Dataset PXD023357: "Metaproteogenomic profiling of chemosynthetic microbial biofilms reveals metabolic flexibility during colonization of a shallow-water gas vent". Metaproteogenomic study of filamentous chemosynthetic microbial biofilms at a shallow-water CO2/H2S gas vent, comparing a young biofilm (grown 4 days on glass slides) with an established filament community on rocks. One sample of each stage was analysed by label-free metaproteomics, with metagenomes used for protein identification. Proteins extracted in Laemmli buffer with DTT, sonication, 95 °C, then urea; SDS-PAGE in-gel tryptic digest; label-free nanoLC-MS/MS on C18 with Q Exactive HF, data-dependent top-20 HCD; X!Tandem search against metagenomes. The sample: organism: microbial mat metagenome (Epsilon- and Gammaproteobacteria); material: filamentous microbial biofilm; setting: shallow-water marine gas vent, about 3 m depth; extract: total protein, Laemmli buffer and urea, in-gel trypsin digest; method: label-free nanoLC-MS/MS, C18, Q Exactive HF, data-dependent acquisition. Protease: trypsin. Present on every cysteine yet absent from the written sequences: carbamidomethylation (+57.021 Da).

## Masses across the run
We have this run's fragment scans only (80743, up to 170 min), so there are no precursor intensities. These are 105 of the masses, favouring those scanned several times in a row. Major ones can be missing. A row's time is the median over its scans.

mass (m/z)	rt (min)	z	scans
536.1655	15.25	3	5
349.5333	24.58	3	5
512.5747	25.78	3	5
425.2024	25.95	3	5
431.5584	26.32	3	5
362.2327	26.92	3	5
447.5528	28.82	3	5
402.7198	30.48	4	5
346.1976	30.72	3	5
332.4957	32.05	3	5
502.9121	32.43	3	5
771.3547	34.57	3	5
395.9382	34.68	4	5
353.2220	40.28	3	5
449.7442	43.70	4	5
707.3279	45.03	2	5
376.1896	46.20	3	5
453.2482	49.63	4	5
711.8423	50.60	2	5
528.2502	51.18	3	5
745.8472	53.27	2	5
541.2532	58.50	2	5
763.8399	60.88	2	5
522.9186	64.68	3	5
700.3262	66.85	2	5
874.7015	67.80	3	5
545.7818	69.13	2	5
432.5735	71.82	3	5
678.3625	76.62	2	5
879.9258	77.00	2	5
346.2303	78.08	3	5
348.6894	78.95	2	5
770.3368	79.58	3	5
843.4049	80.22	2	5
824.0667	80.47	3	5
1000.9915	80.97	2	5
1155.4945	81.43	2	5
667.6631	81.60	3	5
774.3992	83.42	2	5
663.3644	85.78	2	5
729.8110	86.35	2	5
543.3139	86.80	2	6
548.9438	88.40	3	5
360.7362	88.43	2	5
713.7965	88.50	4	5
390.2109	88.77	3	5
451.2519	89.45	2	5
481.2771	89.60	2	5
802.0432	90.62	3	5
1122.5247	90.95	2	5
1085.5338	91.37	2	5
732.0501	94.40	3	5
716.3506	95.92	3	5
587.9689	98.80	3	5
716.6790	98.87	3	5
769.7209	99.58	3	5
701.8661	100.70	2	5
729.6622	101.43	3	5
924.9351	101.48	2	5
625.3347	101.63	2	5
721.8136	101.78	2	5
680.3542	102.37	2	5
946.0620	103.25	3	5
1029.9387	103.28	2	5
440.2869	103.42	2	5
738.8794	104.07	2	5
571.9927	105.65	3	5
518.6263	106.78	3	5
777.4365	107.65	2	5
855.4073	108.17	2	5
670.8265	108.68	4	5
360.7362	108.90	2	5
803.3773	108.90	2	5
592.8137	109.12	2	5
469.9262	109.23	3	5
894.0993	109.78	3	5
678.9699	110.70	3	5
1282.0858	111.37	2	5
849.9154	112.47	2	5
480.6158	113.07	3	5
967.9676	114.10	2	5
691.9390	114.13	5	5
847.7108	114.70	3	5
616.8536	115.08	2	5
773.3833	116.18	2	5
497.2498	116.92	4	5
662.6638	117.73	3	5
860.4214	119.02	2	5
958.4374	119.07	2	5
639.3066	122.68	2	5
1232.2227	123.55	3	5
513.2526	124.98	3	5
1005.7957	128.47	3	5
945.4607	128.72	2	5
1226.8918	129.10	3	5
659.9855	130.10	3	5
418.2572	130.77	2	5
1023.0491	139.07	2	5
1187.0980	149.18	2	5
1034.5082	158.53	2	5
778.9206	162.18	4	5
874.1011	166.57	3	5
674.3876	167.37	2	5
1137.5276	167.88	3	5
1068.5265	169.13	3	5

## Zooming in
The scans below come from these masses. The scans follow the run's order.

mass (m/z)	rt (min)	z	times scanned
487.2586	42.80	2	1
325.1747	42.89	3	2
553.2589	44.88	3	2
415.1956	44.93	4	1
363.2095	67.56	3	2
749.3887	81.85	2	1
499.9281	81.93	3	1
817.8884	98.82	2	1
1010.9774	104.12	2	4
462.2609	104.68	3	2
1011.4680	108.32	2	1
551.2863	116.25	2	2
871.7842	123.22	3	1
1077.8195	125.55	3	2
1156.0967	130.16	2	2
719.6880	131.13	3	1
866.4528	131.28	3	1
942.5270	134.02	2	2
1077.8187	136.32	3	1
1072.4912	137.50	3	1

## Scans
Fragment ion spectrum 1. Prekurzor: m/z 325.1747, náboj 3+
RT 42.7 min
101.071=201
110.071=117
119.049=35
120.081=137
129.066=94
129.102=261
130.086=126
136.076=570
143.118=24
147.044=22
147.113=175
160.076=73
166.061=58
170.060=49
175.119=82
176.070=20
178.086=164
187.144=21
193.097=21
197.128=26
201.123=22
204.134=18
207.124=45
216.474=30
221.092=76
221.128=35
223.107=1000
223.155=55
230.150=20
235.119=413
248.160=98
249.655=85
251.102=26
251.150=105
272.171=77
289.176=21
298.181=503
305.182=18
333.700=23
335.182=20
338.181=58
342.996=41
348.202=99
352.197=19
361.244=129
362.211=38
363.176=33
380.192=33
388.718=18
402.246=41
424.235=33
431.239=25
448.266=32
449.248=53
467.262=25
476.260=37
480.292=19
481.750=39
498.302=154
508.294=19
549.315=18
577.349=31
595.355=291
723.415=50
Call: SYGAPHITK
Reliability: secure
Ions assigned: 147.113: y1, 248.160: y2, 361.244: y3, 498.302: y4, 249.655: y4^2, 595.355: y5, 298.181: y5^2, 333.700: y6^2, 723.415: y7, 362.211: y7^2, 251.102: b2, 129.102: y1-18, 130.086: y1-17, 230.150: y2-18, 480.292: y4-18, 577.349: y5-18, 289.176: y5-18^2, 223.107: a2, 101.071: internal-GA-28, 129.066: internal-GA, 193.097: internal-YG-28, 207.124: internal-PH-28, 221.092: internal-YG, 223.155: internal-HI-28, 235.119: internal-PH, 251.150: internal-HI, 348.202: internal-PHI, 352.197: internal-HIT, 363.176: internal-GAPH, 449.248: internal-PHIT, 110.071: Imm-H, 136.076: Imm-Y

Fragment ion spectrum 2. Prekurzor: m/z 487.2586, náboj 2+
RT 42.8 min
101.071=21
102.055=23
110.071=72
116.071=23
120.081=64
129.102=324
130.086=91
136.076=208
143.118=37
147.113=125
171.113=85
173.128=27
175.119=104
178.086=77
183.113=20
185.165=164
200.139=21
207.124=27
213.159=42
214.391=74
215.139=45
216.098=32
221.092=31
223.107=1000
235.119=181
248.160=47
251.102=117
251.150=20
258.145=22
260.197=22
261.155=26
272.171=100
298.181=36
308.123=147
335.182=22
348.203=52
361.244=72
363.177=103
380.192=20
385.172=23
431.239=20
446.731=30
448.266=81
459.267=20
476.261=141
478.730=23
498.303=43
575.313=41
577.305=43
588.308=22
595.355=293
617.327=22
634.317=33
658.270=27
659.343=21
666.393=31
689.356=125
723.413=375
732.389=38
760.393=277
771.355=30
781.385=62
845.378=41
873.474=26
The same neutral mass as scan 1, at another charge and at about the same time. Recurring here: scan 1's b2, y1, y2, y3, y4, y5, y5^2 and y7.
Call: SYGAPHITK
Reliability: secure
Ions assigned: 147.113: y1, 248.160: y2, 361.244: y3, 498.303: y4, 595.355: y5, 298.181: y5^2, 666.393: y6, 723.413: y7, 251.102: b2, 308.123: b3, 129.102: y1-18, 130.086: y1-17, 223.107: a2, 207.124: internal-PH-28, 215.139: internal-IT, 221.092: internal-YG, 235.119: internal-PH, 251.150: internal-HI, 348.203: internal-PHI, 363.177: internal-GAPH, 110.071: Imm-H, 136.076: Imm-Y

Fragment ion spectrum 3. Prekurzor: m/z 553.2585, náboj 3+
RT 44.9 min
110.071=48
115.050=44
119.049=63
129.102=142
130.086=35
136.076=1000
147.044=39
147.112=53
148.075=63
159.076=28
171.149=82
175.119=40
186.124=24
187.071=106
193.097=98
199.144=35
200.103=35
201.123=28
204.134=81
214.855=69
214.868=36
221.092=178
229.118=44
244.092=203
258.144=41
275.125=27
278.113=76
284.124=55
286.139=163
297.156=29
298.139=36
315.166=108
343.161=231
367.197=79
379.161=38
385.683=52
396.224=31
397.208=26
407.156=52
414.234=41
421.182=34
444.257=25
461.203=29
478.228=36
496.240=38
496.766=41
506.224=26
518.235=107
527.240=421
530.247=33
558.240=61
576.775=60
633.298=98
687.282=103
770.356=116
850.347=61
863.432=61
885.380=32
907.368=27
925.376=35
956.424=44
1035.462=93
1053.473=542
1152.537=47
Call: YGGEVVPADHHEYGK
Reliability: secure
Ions assigned: 147.112: y1, 204.134: y2, 367.197: y3, 496.240: y4, 633.298: y5, 770.356: y6, 385.683: y6^2, 885.380: y7, 956.424: y8, 1053.473: y9, 527.240: y9^2, 1152.537: y10, 576.775: y10^2, 221.092: b2, 278.113: b3, 407.156: b4, 506.224: b5, 129.102: y1-18, 130.086: y1-17, 186.124: y2-18, 478.228: y4-18, 1035.462: y9-18, 518.235: y9-18^2, 193.097: a2, 379.161: a4, 115.050: internal-GG, 159.076: internal-GE-28, 171.149: internal-VV-28, 187.071: internal-GE, 199.144: internal-VV, 201.123: internal-EV-28, 229.118: internal-EV, 244.092: internal-GGE, 275.125: internal-HH, 284.124: internal-PAD, 286.139: internal-GEV, 343.161: internal-GGEV, 421.182: internal-PADH, 558.240: internal-PADHH, 687.282: internal-PADHHE, 110.071: Imm-H, 136.076: Imm-Y

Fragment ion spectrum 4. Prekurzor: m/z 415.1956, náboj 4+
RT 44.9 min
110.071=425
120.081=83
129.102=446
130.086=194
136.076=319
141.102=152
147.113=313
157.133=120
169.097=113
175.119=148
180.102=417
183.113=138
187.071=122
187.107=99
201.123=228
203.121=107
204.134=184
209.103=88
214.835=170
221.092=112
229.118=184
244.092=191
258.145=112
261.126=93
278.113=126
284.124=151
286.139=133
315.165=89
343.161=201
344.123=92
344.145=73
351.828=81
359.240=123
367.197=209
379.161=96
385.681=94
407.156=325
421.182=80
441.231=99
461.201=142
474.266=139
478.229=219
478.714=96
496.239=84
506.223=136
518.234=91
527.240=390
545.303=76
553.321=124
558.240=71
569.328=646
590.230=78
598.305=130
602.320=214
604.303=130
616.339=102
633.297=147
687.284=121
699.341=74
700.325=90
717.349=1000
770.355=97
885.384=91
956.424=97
Same neutral mass as scan 3, in a different charge state and at about the same time. The peaks in common include scan 3's y3, y4, y5, y6, y6^2, y7, y8 and y9^2.
Call: YGGEVVPADHHEYGK
Reliability: secure
Ions assigned: 147.113: y1, 204.134: y2, 367.197: y3, 496.239: y4, 633.297: y5, 770.355: y6, 385.681: y6^2, 885.384: y7, 956.424: y8, 478.714: y8^2, 527.240: y9^2, 351.828: y9^3, 221.092: b2, 278.113: b3, 407.156: b4, 506.223: b5, 129.102: y1-18, 130.086: y1-17, 187.107: y2-17, 478.229: y4-18, 518.234: y9-18^2, 379.161: a4, 244.092: internal-GGE, 284.124: internal-PAD, 286.139: internal-GEV, 343.161: internal-GGEV, 421.182: internal-PADH, 558.240: internal-PADHH, 687.284: internal-PADHHE, 110.071: Imm-H, 136.076: Imm-Y

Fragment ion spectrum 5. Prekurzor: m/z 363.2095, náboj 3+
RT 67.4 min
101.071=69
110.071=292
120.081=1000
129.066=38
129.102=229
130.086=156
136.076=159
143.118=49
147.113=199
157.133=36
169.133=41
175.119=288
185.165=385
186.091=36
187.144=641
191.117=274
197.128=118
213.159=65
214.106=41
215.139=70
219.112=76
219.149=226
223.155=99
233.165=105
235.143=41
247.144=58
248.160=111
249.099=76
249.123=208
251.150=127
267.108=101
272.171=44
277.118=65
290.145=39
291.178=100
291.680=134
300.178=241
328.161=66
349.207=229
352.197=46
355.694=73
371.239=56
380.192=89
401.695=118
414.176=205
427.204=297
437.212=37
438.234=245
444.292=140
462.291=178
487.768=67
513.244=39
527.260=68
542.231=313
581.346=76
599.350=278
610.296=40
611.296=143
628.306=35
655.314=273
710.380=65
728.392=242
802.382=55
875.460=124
Call: IVFEHLTTK
Reliability: secure
Ions assigned: 147.113: y1, 248.160: y2, 349.207: y3, 462.291: y4, 599.350: y5, 300.178: y5^2, 728.392: y6, 875.460: y7, 438.234: y7^2, 487.768: y8^2, 213.159: b2, 129.102: y1-18, 130.086: y1-17, 710.380: y6-18, 355.694: y6-18^2, 185.165: a2, 187.144: internal-LT-28, 197.128: internal-LT-18, 215.139: internal-LT, 219.149: internal-VF-28, 223.155: internal-HL-28, 247.144: internal-VF, 249.099: internal-EH-18, 249.123: internal-FE-28, 251.150: internal-HL, 267.108: internal-EH, 277.118: internal-FE, 352.197: internal-HLT, 380.192: internal-EHL, 414.176: internal-FEH, 513.244: internal-VFEH, 527.260: internal-FEHL, 110.071: Imm-H, 120.081: Imm-F

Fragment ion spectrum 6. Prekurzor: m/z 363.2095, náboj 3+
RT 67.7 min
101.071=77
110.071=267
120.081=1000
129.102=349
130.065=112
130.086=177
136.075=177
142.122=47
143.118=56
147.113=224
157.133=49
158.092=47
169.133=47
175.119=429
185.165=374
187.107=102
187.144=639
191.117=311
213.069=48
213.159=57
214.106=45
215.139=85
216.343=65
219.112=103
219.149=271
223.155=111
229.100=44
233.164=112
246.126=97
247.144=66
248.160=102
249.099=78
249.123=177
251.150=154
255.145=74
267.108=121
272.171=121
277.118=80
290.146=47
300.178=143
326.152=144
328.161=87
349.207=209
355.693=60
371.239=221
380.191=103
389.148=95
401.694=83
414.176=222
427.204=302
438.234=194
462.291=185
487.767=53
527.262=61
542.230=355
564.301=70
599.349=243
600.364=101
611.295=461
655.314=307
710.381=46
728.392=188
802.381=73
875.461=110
Same precursor as scan 5 and at about the same time. The peaks in common include scan 5's y3, y4, y5, y5^2, y6, y7, y7^2 and y8^2.
Call: IVFEHLTTK
Reliability: secure
Ions assigned: 147.113: y1, 248.160: y2, 349.207: y3, 462.291: y4, 599.349: y5, 300.178: y5^2, 728.392: y6, 875.461: y7, 438.234: y7^2, 487.767: y8^2, 213.159: b2, 129.102: y1-18, 130.086: y1-17, 710.381: y6-18, 355.693: y6-18^2, 185.165: a2, 380.191: internal-EHL, 414.176: internal-FEH, 527.262: internal-FEHL, 110.071: Imm-H, 120.081: Imm-F

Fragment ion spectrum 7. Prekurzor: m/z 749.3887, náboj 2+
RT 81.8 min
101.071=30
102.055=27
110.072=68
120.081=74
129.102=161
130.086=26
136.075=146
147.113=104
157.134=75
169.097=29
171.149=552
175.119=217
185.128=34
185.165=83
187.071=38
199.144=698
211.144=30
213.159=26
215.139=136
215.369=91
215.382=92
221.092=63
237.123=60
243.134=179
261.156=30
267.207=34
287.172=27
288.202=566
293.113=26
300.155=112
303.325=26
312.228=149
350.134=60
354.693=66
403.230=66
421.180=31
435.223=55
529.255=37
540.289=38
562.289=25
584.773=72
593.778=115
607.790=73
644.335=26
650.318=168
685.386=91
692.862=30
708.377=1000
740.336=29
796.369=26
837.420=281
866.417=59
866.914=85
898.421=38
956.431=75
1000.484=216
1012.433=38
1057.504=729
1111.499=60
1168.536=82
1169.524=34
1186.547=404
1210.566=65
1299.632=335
Call: VVLEGYEPAHDLR
Reliability: secure
Ions assigned: 175.119: y1, 288.202: y2, 403.230: y3, 540.289: y4, 708.377: y6, 354.693: y6^2, 837.420: y7, 1000.484: y8, 1057.504: y9, 529.255: y9^2, 1186.547: y10, 593.778: y10^2, 1299.632: y11, 650.318: y11^2, 199.144: b2, 312.228: b3, 1210.566: b11, 1168.536: y10-18, 1169.524: y10-17, 584.773: y10-18^2, 171.149: a2, 169.097: internal-PA, 185.165: internal-VL-28, 187.071: internal-EG, 213.159: internal-VL, 215.139: internal-LE-28, 221.092: internal-GY, 243.134: internal-LE, 293.113: internal-YE, 300.155: internal-LEG, 350.134: internal-EGY, 421.180: internal-PAHD, 102.055: Imm-E, 110.072: Imm-H, 136.075: Imm-Y

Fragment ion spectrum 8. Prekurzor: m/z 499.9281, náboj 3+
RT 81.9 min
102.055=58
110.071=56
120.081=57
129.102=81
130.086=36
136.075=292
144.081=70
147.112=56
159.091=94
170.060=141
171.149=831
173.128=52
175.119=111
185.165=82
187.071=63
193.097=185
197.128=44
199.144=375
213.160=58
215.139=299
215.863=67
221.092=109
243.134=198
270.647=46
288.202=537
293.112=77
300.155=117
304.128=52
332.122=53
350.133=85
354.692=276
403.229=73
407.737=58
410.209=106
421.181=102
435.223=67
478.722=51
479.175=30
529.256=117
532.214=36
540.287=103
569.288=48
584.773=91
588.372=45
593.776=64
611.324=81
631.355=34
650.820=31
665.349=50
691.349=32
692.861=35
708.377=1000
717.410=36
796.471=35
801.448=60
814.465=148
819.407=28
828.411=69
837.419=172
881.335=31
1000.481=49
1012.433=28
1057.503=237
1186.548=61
The same neutral mass as scan 7, at another charge and at about the same time. The peaks in common include that scan's y6, y6^2, y7, y8, y9, y9^2, y10 and y10^2.
Call: VVLEGYEPAHDLR
Reliability: secure
Ions assigned: 175.119: y1, 288.202: y2, 403.229: y3, 540.287: y4, 270.647: y4^2, 611.324: y5, 708.377: y6, 354.692: y6^2, 837.419: y7, 1000.481: y8, 1057.503: y9, 529.256: y9^2, 1186.548: y10, 593.776: y10^2, 199.144: b2, 691.349: y6-17, 819.407: y7-18, 410.209: y7-18^2, 584.773: y10-18^2, 171.149: a2, 185.165: internal-VL-28, 187.071: internal-EG, 193.097: internal-GY-28, 213.160: internal-VL, 215.139: internal-LE-28, 221.092: internal-GY, 243.134: internal-LE, 293.112: internal-YE, 300.155: internal-LEG, 332.122: internal-EGY-18, 350.133: internal-EGY, 421.181: internal-PAHD, 479.175: internal-EGYE, 102.055: Imm-E, 110.071: Imm-H, 136.075: Imm-Y

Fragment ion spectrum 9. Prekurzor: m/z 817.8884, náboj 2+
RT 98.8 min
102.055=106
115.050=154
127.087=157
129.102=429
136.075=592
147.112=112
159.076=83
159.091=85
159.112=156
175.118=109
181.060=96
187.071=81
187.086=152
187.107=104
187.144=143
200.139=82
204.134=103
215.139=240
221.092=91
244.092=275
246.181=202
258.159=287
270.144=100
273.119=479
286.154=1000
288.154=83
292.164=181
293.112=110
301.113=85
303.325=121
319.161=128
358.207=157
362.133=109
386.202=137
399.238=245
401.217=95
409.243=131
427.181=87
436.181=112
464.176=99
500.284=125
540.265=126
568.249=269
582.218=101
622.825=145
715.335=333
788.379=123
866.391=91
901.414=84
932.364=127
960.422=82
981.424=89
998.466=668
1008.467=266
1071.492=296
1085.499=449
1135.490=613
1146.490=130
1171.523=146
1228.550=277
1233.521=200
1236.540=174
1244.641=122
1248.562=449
Call: unassigned

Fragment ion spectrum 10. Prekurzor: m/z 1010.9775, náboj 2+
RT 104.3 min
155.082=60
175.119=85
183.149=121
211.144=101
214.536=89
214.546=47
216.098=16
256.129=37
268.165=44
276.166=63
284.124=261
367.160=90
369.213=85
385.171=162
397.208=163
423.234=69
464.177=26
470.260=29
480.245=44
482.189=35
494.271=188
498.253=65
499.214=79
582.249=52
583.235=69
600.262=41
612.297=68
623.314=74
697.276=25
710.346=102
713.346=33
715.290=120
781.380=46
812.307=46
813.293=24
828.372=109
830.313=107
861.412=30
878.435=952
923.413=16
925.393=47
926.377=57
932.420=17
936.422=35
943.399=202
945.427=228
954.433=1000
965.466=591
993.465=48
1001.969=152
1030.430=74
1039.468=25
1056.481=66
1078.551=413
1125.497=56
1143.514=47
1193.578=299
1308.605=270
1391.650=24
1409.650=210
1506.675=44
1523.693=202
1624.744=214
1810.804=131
Call: IPGETNTDDLSPASEAFTR
Reliability: secure
Ions assigned: 175.119: y1, 276.166: y2, 423.234: y3, 494.271: y4, 623.314: y5, 710.346: y6, 781.380: y7, 878.435: y8, 965.466: y9, 1078.551: y10, 1193.578: y11, 1308.605: y12, 1409.650: y13, 1523.693: y14, 1624.744: y15, 1810.804: y17, 954.433: y18^2, 211.144: b2, 268.165: b3, 397.208: b4, 498.253: b5, 612.297: b6, 713.346: b7, 828.372: b8, 943.399: b9, 1056.481: b10, 1143.514: b11, 861.412: y8-17, 1391.650: y13-18, 1506.675: y14-17, 945.427: y18-18^2, 480.245: b5-18, 925.393: b9-18, 926.377: b9-17, 1125.497: b11-18, 183.149: a2, 369.213: a4, 470.260: a5, 1001.969: precursor-18^2, 155.082: internal-PG, 216.098: internal-TN, 256.129: internal-SPA, 284.124: internal-PGE, 385.171: internal-PGET, 499.214: internal-PGETN, 600.262: internal-PGETNT

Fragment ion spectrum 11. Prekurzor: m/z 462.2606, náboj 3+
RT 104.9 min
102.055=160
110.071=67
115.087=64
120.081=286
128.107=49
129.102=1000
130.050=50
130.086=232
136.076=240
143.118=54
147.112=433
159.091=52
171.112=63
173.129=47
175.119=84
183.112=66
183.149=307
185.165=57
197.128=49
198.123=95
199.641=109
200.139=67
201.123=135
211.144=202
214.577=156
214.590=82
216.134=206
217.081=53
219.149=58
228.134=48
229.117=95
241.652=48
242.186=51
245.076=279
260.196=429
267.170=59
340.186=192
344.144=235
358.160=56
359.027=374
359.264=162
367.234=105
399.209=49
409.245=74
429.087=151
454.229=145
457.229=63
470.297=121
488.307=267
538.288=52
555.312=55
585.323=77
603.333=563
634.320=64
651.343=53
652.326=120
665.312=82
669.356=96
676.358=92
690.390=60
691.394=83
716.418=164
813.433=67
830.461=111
Call: SKPLENLDEVLK
Reliability: secure
Ions assigned: 147.112: y1, 260.196: y2, 359.264: y3, 488.307: y4, 603.333: y5, 716.418: y6, 830.461: y7, 585.323: y10^2, 216.134: b2, 555.312: b5, 669.356: b6, 129.102: y1-18, 130.086: y1-17, 242.186: y2-18, 470.297: y4-18, 813.433: y7-17, 198.123: b2-18, 409.245: b4-17, 538.288: b5-17, 651.343: b6-18, 652.326: b6-17, 340.186: internal-PLE, 344.144: internal-DEV, 358.160: internal-LDE, 454.229: internal-PLEN, 457.229: internal-LDEV, 102.055: Imm-E

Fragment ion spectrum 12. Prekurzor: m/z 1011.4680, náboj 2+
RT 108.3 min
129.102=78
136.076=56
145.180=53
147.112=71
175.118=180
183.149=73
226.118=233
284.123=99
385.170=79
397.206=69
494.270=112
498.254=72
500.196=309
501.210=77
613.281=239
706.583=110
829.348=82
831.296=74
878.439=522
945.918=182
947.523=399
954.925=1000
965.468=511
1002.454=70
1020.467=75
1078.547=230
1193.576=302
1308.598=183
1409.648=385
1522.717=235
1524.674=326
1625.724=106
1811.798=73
Compared with scan 10, the neutral mass is about 0.98 Da heavier. The peaks in common include scan 10's y1, y4, y8, y9, y10, y11, y12 and y13. Moved by the same mass: scan 10's b6 to 613.281, b8 to 829.348, y14 to 1524.674, y15 to 1625.724, y17 to 1811.798.
Call: IPGETN[+0.9840]TDDLSPASEAFTR
Reliability: secure
Ions assigned: 175.118: y1, 494.270: y4, 878.439: y8, 965.468: y9, 1078.547: y10, 1193.576: y11, 1308.598: y12, 1409.648: y13, 1524.674: y14, 1625.724: y15, 1811.798: y17, 954.925: y18^2, 397.206: b4, 498.254: b5, 613.281: b6, 829.348: b8, 945.918: y18-18^2, 183.149: a2, 1002.454: precursor-18^2, 284.123: internal-PGE, 385.170: internal-PGET, 500.196: internal-PGETN[+0.9840]

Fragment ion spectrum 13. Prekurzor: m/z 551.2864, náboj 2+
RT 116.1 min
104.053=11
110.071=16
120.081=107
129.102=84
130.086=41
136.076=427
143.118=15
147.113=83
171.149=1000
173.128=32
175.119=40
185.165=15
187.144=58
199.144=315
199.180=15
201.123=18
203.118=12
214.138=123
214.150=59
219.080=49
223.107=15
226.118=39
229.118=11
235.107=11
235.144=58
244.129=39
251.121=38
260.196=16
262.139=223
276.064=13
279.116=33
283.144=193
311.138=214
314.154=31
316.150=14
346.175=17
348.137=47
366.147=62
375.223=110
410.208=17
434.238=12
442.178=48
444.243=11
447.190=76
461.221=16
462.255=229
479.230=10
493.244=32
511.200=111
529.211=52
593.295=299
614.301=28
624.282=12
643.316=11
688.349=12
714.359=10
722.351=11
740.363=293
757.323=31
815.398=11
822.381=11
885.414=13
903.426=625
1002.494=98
Call: VVYFMSIDK
Reliability: secure
Ions assigned: 147.113: y1, 262.139: y2, 375.223: y3, 462.255: y4, 593.295: y5, 740.363: y6, 903.426: y7, 1002.494: y8, 199.144: b2, 129.102: y1-18, 130.086: y1-17, 244.129: y2-18, 444.243: y4-18, 722.351: y6-18, 885.414: y7-18, 171.149: a2, 173.128: internal-SI-28, 201.123: internal-SI, 219.080: internal-MS, 229.118: internal-ID, 251.121: internal-FM-28, 279.116: internal-FM, 283.144: internal-YF-28, 311.138: internal-YF, 316.150: internal-SID, 348.137: internal-FMS-18, 366.147: internal-FMS, 410.208: internal-VYF, 442.178: internal-YFM, 447.190: internal-MSID, 479.230: internal-FMSI, 529.211: internal-YFMS, 104.053: Imm-M, 120.081: Imm-F, 136.076: Imm-Y

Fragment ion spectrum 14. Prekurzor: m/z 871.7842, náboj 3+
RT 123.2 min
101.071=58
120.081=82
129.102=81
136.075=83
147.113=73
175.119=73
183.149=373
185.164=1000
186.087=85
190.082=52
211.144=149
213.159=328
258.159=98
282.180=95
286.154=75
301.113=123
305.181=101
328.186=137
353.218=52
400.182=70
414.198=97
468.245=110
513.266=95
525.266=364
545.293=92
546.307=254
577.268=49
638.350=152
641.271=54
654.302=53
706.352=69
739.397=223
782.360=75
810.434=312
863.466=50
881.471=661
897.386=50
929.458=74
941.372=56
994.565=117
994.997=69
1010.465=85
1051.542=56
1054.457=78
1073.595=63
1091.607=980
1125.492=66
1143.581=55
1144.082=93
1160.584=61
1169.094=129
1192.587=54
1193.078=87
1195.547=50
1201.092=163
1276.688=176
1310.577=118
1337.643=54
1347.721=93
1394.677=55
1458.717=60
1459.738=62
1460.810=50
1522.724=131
Call: VIDGQLDGAHM[+15.9949]LAGQPIAATIGYGTK
Reliability: uncertain
Close rivals: VIDGQLDGAHM[+15.9949]LAGQPLAATIGYGTK [uncertain]
The sequence fits with Ile and with Leu.
Ions assigned for the leading candidate: 147.113: y1, 305.181: y3, 468.245: y4, 525.266: y5, 638.350: y6, 739.397: y7, 810.434: y8, 881.471: y9, 1091.607: y11, 546.307: y11^2, 1276.688: y13, 1347.721: y14, 1460.810: y15, 1143.581: y23^2, 1201.092: y24^2, 213.159: b2, 328.186: b3, 513.266: b5, 577.268: b11^2, 1337.643: b13, 1394.677: b14, 1522.724: b15, 129.102: y1-18, 863.466: y9-18, 1073.595: y11-18, 1169.094: y24-64^2, 1192.587: y24-17^2, 929.458: b19-17^2, 185.164: a2, 183.149: internal-PI-28, 186.087: internal-GQ, 211.144: internal-PI, 282.180: internal-PIA, 301.113: internal-DGQ, 353.218: internal-PIAA, 414.198: internal-IDGQ, 101.071: Imm-Q, 136.075: Imm-Y, 1144.082: y23^2+i

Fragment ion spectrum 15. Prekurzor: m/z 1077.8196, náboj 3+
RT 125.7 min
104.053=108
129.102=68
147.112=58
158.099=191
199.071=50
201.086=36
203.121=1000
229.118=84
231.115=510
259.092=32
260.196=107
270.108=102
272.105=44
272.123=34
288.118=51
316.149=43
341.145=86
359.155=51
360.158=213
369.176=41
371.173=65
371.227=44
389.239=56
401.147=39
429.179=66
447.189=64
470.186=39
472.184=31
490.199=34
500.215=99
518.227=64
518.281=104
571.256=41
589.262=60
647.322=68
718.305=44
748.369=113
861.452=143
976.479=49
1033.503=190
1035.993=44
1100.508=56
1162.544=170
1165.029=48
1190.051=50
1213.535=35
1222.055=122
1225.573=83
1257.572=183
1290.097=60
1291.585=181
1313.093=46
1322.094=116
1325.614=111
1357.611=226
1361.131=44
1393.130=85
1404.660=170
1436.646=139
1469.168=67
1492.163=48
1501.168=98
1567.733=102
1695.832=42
Call: MVESAAEANEELM[+15.9949]DKYLEEGDLSE[+14.0157]EEIK
Reliability: favoured
Ions assigned: 147.112: y1, 260.196: y2, 389.239: y3, 518.281: y4, 748.369: y6, 861.452: y7, 976.479: y8, 1033.503: y9, 1162.544: y10, 1291.585: y11, 1404.660: y12, 1567.733: y13, 1695.832: y14, 1035.993: y17^2, 1100.508: y18^2, 1165.029: y19^2, 1222.055: y20^2, 1257.572: y21^2, 1322.094: y22^2, 1393.130: y24^2, 1436.646: y25^2, 1501.168: y26^2, 231.115: b2, 360.158: b3, 447.189: b4, 518.227: b5, 589.262: b6, 718.305: b7, 129.102: y1-18, 371.227: y3-18, 1190.051: y20-64^2, 1213.535: y20-17^2, 1225.573: y21-64^2, 1290.097: y22-64^2, 1313.093: y22-18^2, 1361.131: y24-64^2, 1469.168: y26-64^2, 1492.163: y26-18^2, 429.179: b4-18, 500.215: b5-18, 571.256: b6-18, 203.121: a2, 201.086: internal-AE, 229.118: internal-VE, 259.092: internal-EE, 270.108: internal-ESA-18, 272.123: internal-AAE, 288.118: internal-ESA, 316.149: internal-VES, 359.155: internal-ESAA, 104.053: Imm-M

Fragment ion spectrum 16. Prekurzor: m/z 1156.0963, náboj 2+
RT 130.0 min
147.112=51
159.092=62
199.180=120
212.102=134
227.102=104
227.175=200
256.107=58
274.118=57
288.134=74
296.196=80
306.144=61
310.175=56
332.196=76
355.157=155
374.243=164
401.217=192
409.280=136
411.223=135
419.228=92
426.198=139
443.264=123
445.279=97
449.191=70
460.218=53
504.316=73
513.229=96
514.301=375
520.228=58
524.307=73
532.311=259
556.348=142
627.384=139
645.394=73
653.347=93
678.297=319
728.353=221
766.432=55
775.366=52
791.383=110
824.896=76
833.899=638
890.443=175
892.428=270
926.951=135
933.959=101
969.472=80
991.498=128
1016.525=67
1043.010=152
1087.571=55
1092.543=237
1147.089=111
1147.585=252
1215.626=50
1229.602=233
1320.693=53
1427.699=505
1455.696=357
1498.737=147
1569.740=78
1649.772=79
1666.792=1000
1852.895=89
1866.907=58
Call: IIFASLPNPEHTVTIGTAGCGR
Reliability: secure
Ions assigned: 449.191: y4, 520.228: y5, 678.297: y7, 791.383: y8, 892.428: y9, 991.498: y10, 1092.543: y11, 1229.602: y12, 1455.696: y14, 728.353: y14^2, 1569.740: y15, 1666.792: y16, 833.899: y16^2, 890.443: y17^2, 1866.907: y18, 933.959: y18^2, 969.472: y19^2, 1043.010: y20^2, 227.175: b2, 374.243: b3, 445.279: b4, 532.311: b5, 645.394: b6, 1320.693: b12, 1649.772: y16-17, 824.896: y16-18^2, 514.301: b5-18, 627.384: b6-18, 199.180: a2, 504.316: a5, 1147.089: precursor-18^2, 1147.585: precursor-17^2, 212.102: internal-PN, 227.102: internal-PE, 288.134: internal-FAS-18, 306.144: internal-FAS, 332.196: internal-IFA, 419.228: internal-IFAS

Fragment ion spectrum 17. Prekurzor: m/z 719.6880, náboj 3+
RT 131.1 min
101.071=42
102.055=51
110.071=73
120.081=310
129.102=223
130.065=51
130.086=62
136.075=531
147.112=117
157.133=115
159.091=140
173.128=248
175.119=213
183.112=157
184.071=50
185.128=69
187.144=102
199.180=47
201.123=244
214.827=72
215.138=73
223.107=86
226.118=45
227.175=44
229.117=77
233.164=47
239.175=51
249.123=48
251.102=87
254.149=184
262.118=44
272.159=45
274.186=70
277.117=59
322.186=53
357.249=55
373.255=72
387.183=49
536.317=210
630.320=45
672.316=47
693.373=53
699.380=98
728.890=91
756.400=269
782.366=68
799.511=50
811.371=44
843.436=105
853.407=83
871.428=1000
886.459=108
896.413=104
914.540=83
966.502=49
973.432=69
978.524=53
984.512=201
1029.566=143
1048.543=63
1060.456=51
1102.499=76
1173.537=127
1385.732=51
Call: LSWDKVEDEALN[+0.9840]GYYVVR
Reliability: secure
Ions assigned: 175.119: y1, 274.186: y2, 373.255: y3, 536.317: y4, 699.380: y5, 756.400: y6, 871.428: y7, 984.512: y8, 201.123: b2, 630.320: b5, 1102.499: b9, 1173.537: b10, 811.371: b14^2, 183.112: b2-18, 173.128: a2, 157.133: internal-AL-28, 185.128: internal-AL, 229.117: internal-VE, 102.055: Imm-E, 136.075: Imm-Y, 159.091: Imm-W

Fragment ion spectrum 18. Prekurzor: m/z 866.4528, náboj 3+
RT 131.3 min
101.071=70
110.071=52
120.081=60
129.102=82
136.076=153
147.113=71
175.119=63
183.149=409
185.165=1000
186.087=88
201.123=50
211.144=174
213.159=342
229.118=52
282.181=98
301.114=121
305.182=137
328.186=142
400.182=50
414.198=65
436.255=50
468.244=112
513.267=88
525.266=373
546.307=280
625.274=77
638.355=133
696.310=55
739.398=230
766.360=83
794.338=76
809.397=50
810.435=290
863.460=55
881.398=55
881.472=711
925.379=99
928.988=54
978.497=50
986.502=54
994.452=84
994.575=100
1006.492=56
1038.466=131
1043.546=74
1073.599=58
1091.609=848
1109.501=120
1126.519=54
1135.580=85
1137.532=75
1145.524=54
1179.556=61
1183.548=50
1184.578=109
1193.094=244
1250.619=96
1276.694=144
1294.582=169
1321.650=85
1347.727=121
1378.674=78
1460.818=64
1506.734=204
Call: VIDGQLDGAHMLAGQPIAATIGYGTK
Reliability: uncertain
Close rivals: VIDGQLDGAHMLAGQPLAATIGYGTK [uncertain]
The sequence fits with Ile and with Leu.
Ions assigned for the leading candidate: 147.113: y1, 305.182: y3, 468.244: y4, 525.266: y5, 638.355: y6, 739.398: y7, 810.435: y8, 881.472: y9, 1091.609: y11, 546.307: y11^2, 1276.694: y13, 1347.727: y14, 1460.818: y15, 928.988: y19^2, 986.502: y20^2, 1135.580: y23^2, 1193.094: y24^2, 213.159: b2, 328.186: b3, 513.267: b5, 1006.492: b10, 1137.532: b11, 1250.619: b12, 1321.650: b13, 1378.674: b14, 1506.734: b15, 129.102: y1-18, 863.460: y9-18, 1073.599: y11-18, 1184.578: y24-17^2, 185.165: a2, 978.497: a10, 183.149: internal-PI-28, 186.087: internal-GQ, 201.123: internal-ID-28, 211.144: internal-PI, 229.118: internal-ID, 282.181: internal-PIA, 301.114: internal-DGQ, 414.198: internal-IDGQ, 101.071: Imm-Q, 110.071: Imm-H, 136.076: Imm-Y

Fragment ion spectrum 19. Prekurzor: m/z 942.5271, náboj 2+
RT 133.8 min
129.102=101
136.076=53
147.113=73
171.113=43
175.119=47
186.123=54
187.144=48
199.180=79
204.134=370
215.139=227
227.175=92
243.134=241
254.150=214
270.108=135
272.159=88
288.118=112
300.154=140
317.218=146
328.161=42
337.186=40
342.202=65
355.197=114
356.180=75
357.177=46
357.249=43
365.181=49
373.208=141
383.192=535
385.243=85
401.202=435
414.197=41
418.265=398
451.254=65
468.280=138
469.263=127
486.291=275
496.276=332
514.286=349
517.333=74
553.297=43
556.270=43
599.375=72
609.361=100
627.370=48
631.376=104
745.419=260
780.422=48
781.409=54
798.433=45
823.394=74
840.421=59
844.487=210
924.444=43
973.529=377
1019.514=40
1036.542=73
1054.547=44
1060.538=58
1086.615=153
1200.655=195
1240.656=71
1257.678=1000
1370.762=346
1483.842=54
Call: IEGTLIGNIEVNNVTIGK
Reliability: secure
Ions assigned: 147.113: y1, 204.134: y2, 317.218: y3, 418.265: y4, 517.333: y5, 631.376: y6, 745.419: y7, 844.487: y8, 973.529: y9, 1086.615: y10, 1200.655: y11, 1257.678: y12, 1370.762: y13, 1483.842: y14, 243.134: b2, 300.154: b3, 401.202: b4, 514.286: b5, 627.370: b6, 798.433: b8, 129.102: y1-18, 186.123: y2-18, 1240.656: y12-17, 383.192: b4-18, 496.276: b5-18, 609.361: b6-18, 780.422: b8-18, 781.409: b8-17, 215.139: a2, 272.159: a3, 373.208: a4, 486.291: a5, 599.375: a6, 171.113: internal-IG, 199.180: internal-LI-28, 227.175: internal-LI, 270.108: internal-EGT-18, 288.118: internal-EGT, 328.161: internal-VNN, 342.202: internal-IEV, 357.177: internal-NIE, 385.243: internal-GTLI, 414.197: internal-GNIE

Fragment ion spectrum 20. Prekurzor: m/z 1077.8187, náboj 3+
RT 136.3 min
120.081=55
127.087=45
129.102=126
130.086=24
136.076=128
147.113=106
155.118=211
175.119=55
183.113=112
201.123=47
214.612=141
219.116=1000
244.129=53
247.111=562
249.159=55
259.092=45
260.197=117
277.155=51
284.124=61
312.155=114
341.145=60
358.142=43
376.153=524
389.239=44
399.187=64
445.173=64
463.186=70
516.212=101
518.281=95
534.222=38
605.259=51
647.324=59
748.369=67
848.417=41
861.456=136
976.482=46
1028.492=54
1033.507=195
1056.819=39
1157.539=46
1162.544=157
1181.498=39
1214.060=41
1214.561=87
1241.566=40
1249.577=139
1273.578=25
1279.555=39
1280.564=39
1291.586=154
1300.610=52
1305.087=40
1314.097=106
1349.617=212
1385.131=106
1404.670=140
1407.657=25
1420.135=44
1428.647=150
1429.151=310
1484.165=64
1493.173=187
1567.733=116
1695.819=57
Call: M[+15.9949]VESAAEANEELMDKYLEEGDLSE[+14.0157]EEIK
Reliability: uncertain
Ions assigned: 147.113: y1, 260.197: y2, 389.239: y3, 518.281: y4, 748.369: y6, 861.456: y7, 976.482: y8, 1033.507: y9, 1162.544: y10, 1291.586: y11, 1404.670: y12, 1567.733: y13, 1695.819: y14, 848.417: y14^2, 1214.060: y20^2, 1249.577: y21^2, 1314.097: y22^2, 1349.617: y23^2, 1385.131: y24^2, 1428.647: y25^2, 1493.173: y26^2, 247.111: b2, 376.153: b3, 463.186: b4, 534.222: b5, 605.259: b6, 129.102: y1-18, 130.086: y1-17, 1273.578: y11-18, 1305.087: y22-18^2, 1420.135: y25-17^2, 1484.165: y26-18^2, 183.113: b2-64, 312.155: b3-64, 358.142: b3-18, 399.187: b4-64, 445.173: b4-18, 516.212: b5-18, 219.116: a2, 201.123: internal-LS, 244.129: internal-DK, 249.159: internal-YL-28, 259.092: internal-EE, 277.155: internal-YL, 136.076: Imm-Y, 1214.561: y20^2+i, 1429.151: y25^2+i

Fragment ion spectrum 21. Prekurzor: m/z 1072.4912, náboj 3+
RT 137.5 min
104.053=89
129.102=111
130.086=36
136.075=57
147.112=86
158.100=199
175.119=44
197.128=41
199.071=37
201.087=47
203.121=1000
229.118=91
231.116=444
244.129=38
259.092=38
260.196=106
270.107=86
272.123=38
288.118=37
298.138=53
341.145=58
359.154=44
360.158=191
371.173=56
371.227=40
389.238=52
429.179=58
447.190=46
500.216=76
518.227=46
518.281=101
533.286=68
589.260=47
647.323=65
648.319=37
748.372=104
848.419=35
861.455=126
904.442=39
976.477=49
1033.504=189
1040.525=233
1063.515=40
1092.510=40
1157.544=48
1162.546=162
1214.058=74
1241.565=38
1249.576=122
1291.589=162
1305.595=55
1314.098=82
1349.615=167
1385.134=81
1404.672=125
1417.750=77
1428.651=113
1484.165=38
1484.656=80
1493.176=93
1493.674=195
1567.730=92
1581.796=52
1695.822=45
Call: MVESAAEANEELMDKYLEEGDLSE[+14.0157]EEIK
Reliability: uncertain
Ions assigned: 147.112: y1, 260.196: y2, 389.238: y3, 518.281: y4, 748.372: y6, 861.455: y7, 976.477: y8, 1033.504: y9, 1162.546: y10, 1291.589: y11, 1404.672: y12, 1567.730: y13, 1695.822: y14, 848.419: y14^2, 1092.510: y18^2, 1214.058: y20^2, 1249.576: y21^2, 1314.098: y22^2, 1385.134: y24^2, 1428.651: y25^2, 1493.176: y26^2, 231.116: b2, 360.158: b3, 447.190: b4, 518.227: b5, 589.260: b6, 129.102: y1-18, 130.086: y1-17, 371.227: y3-18, 1305.595: y22-17^2, 1484.165: y26-18^2, 1484.656: y26-17^2, 429.179: b4-18, 500.216: b5-18, 203.121: a2, 201.087: internal-AE, 229.118: internal-VE, 244.129: internal-DK, 259.092: internal-EE, 270.107: internal-ESA-18, 272.123: internal-AAE, 288.118: internal-ESA, 359.154: internal-ESAA, 104.053: Imm-M, 136.075: Imm-Y, 1493.674: y26^2+i

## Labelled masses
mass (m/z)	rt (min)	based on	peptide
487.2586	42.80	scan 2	SYGAPHITK
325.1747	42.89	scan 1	SYGAPHITK
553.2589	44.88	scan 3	YGGEVVPADHHEYGK
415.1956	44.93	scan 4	YGGEVVPADHHEYGK
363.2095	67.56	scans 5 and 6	IVFEHLTTK
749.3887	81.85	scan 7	VVLEGYEPAHDLR
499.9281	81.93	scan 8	VVLEGYEPAHDLR
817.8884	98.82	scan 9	unassigned
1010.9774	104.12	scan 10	IPGETNTDDLSPASEAFTR
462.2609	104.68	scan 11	SKPLENLDEVLK
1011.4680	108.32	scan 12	IPGETN[+0.9840]TDDLSPASEAFTR
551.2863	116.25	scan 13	VVYFMSIDK
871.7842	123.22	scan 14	VIDGQLDGAHM[+15.9949]LAGQPIAATIGYGTK (I or L uncertain)
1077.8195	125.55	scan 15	MVESAAEANEELM[+15.9949]DKYLEEGDLSE[+14.0157]EEIK (uncertain)
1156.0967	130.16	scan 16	IIFASLPNPEHTVTIGTAGCGR
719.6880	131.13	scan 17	LSWDKVEDEALN[+0.9840]GYYVVR
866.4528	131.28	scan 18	VIDGQLDGAHMLAGQPIAATIGYGTK (I or L uncertain)
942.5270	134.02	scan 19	IEGTLIGNIEVNNVTIGK
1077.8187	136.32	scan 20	M[+15.9949]VESAAEANEELMDKYLEEGDLSE[+14.0157]EEIK (uncertain)
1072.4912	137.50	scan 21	MVESAAEANEELMDKYLEEGDLSE[+14.0157]EEIK (uncertain)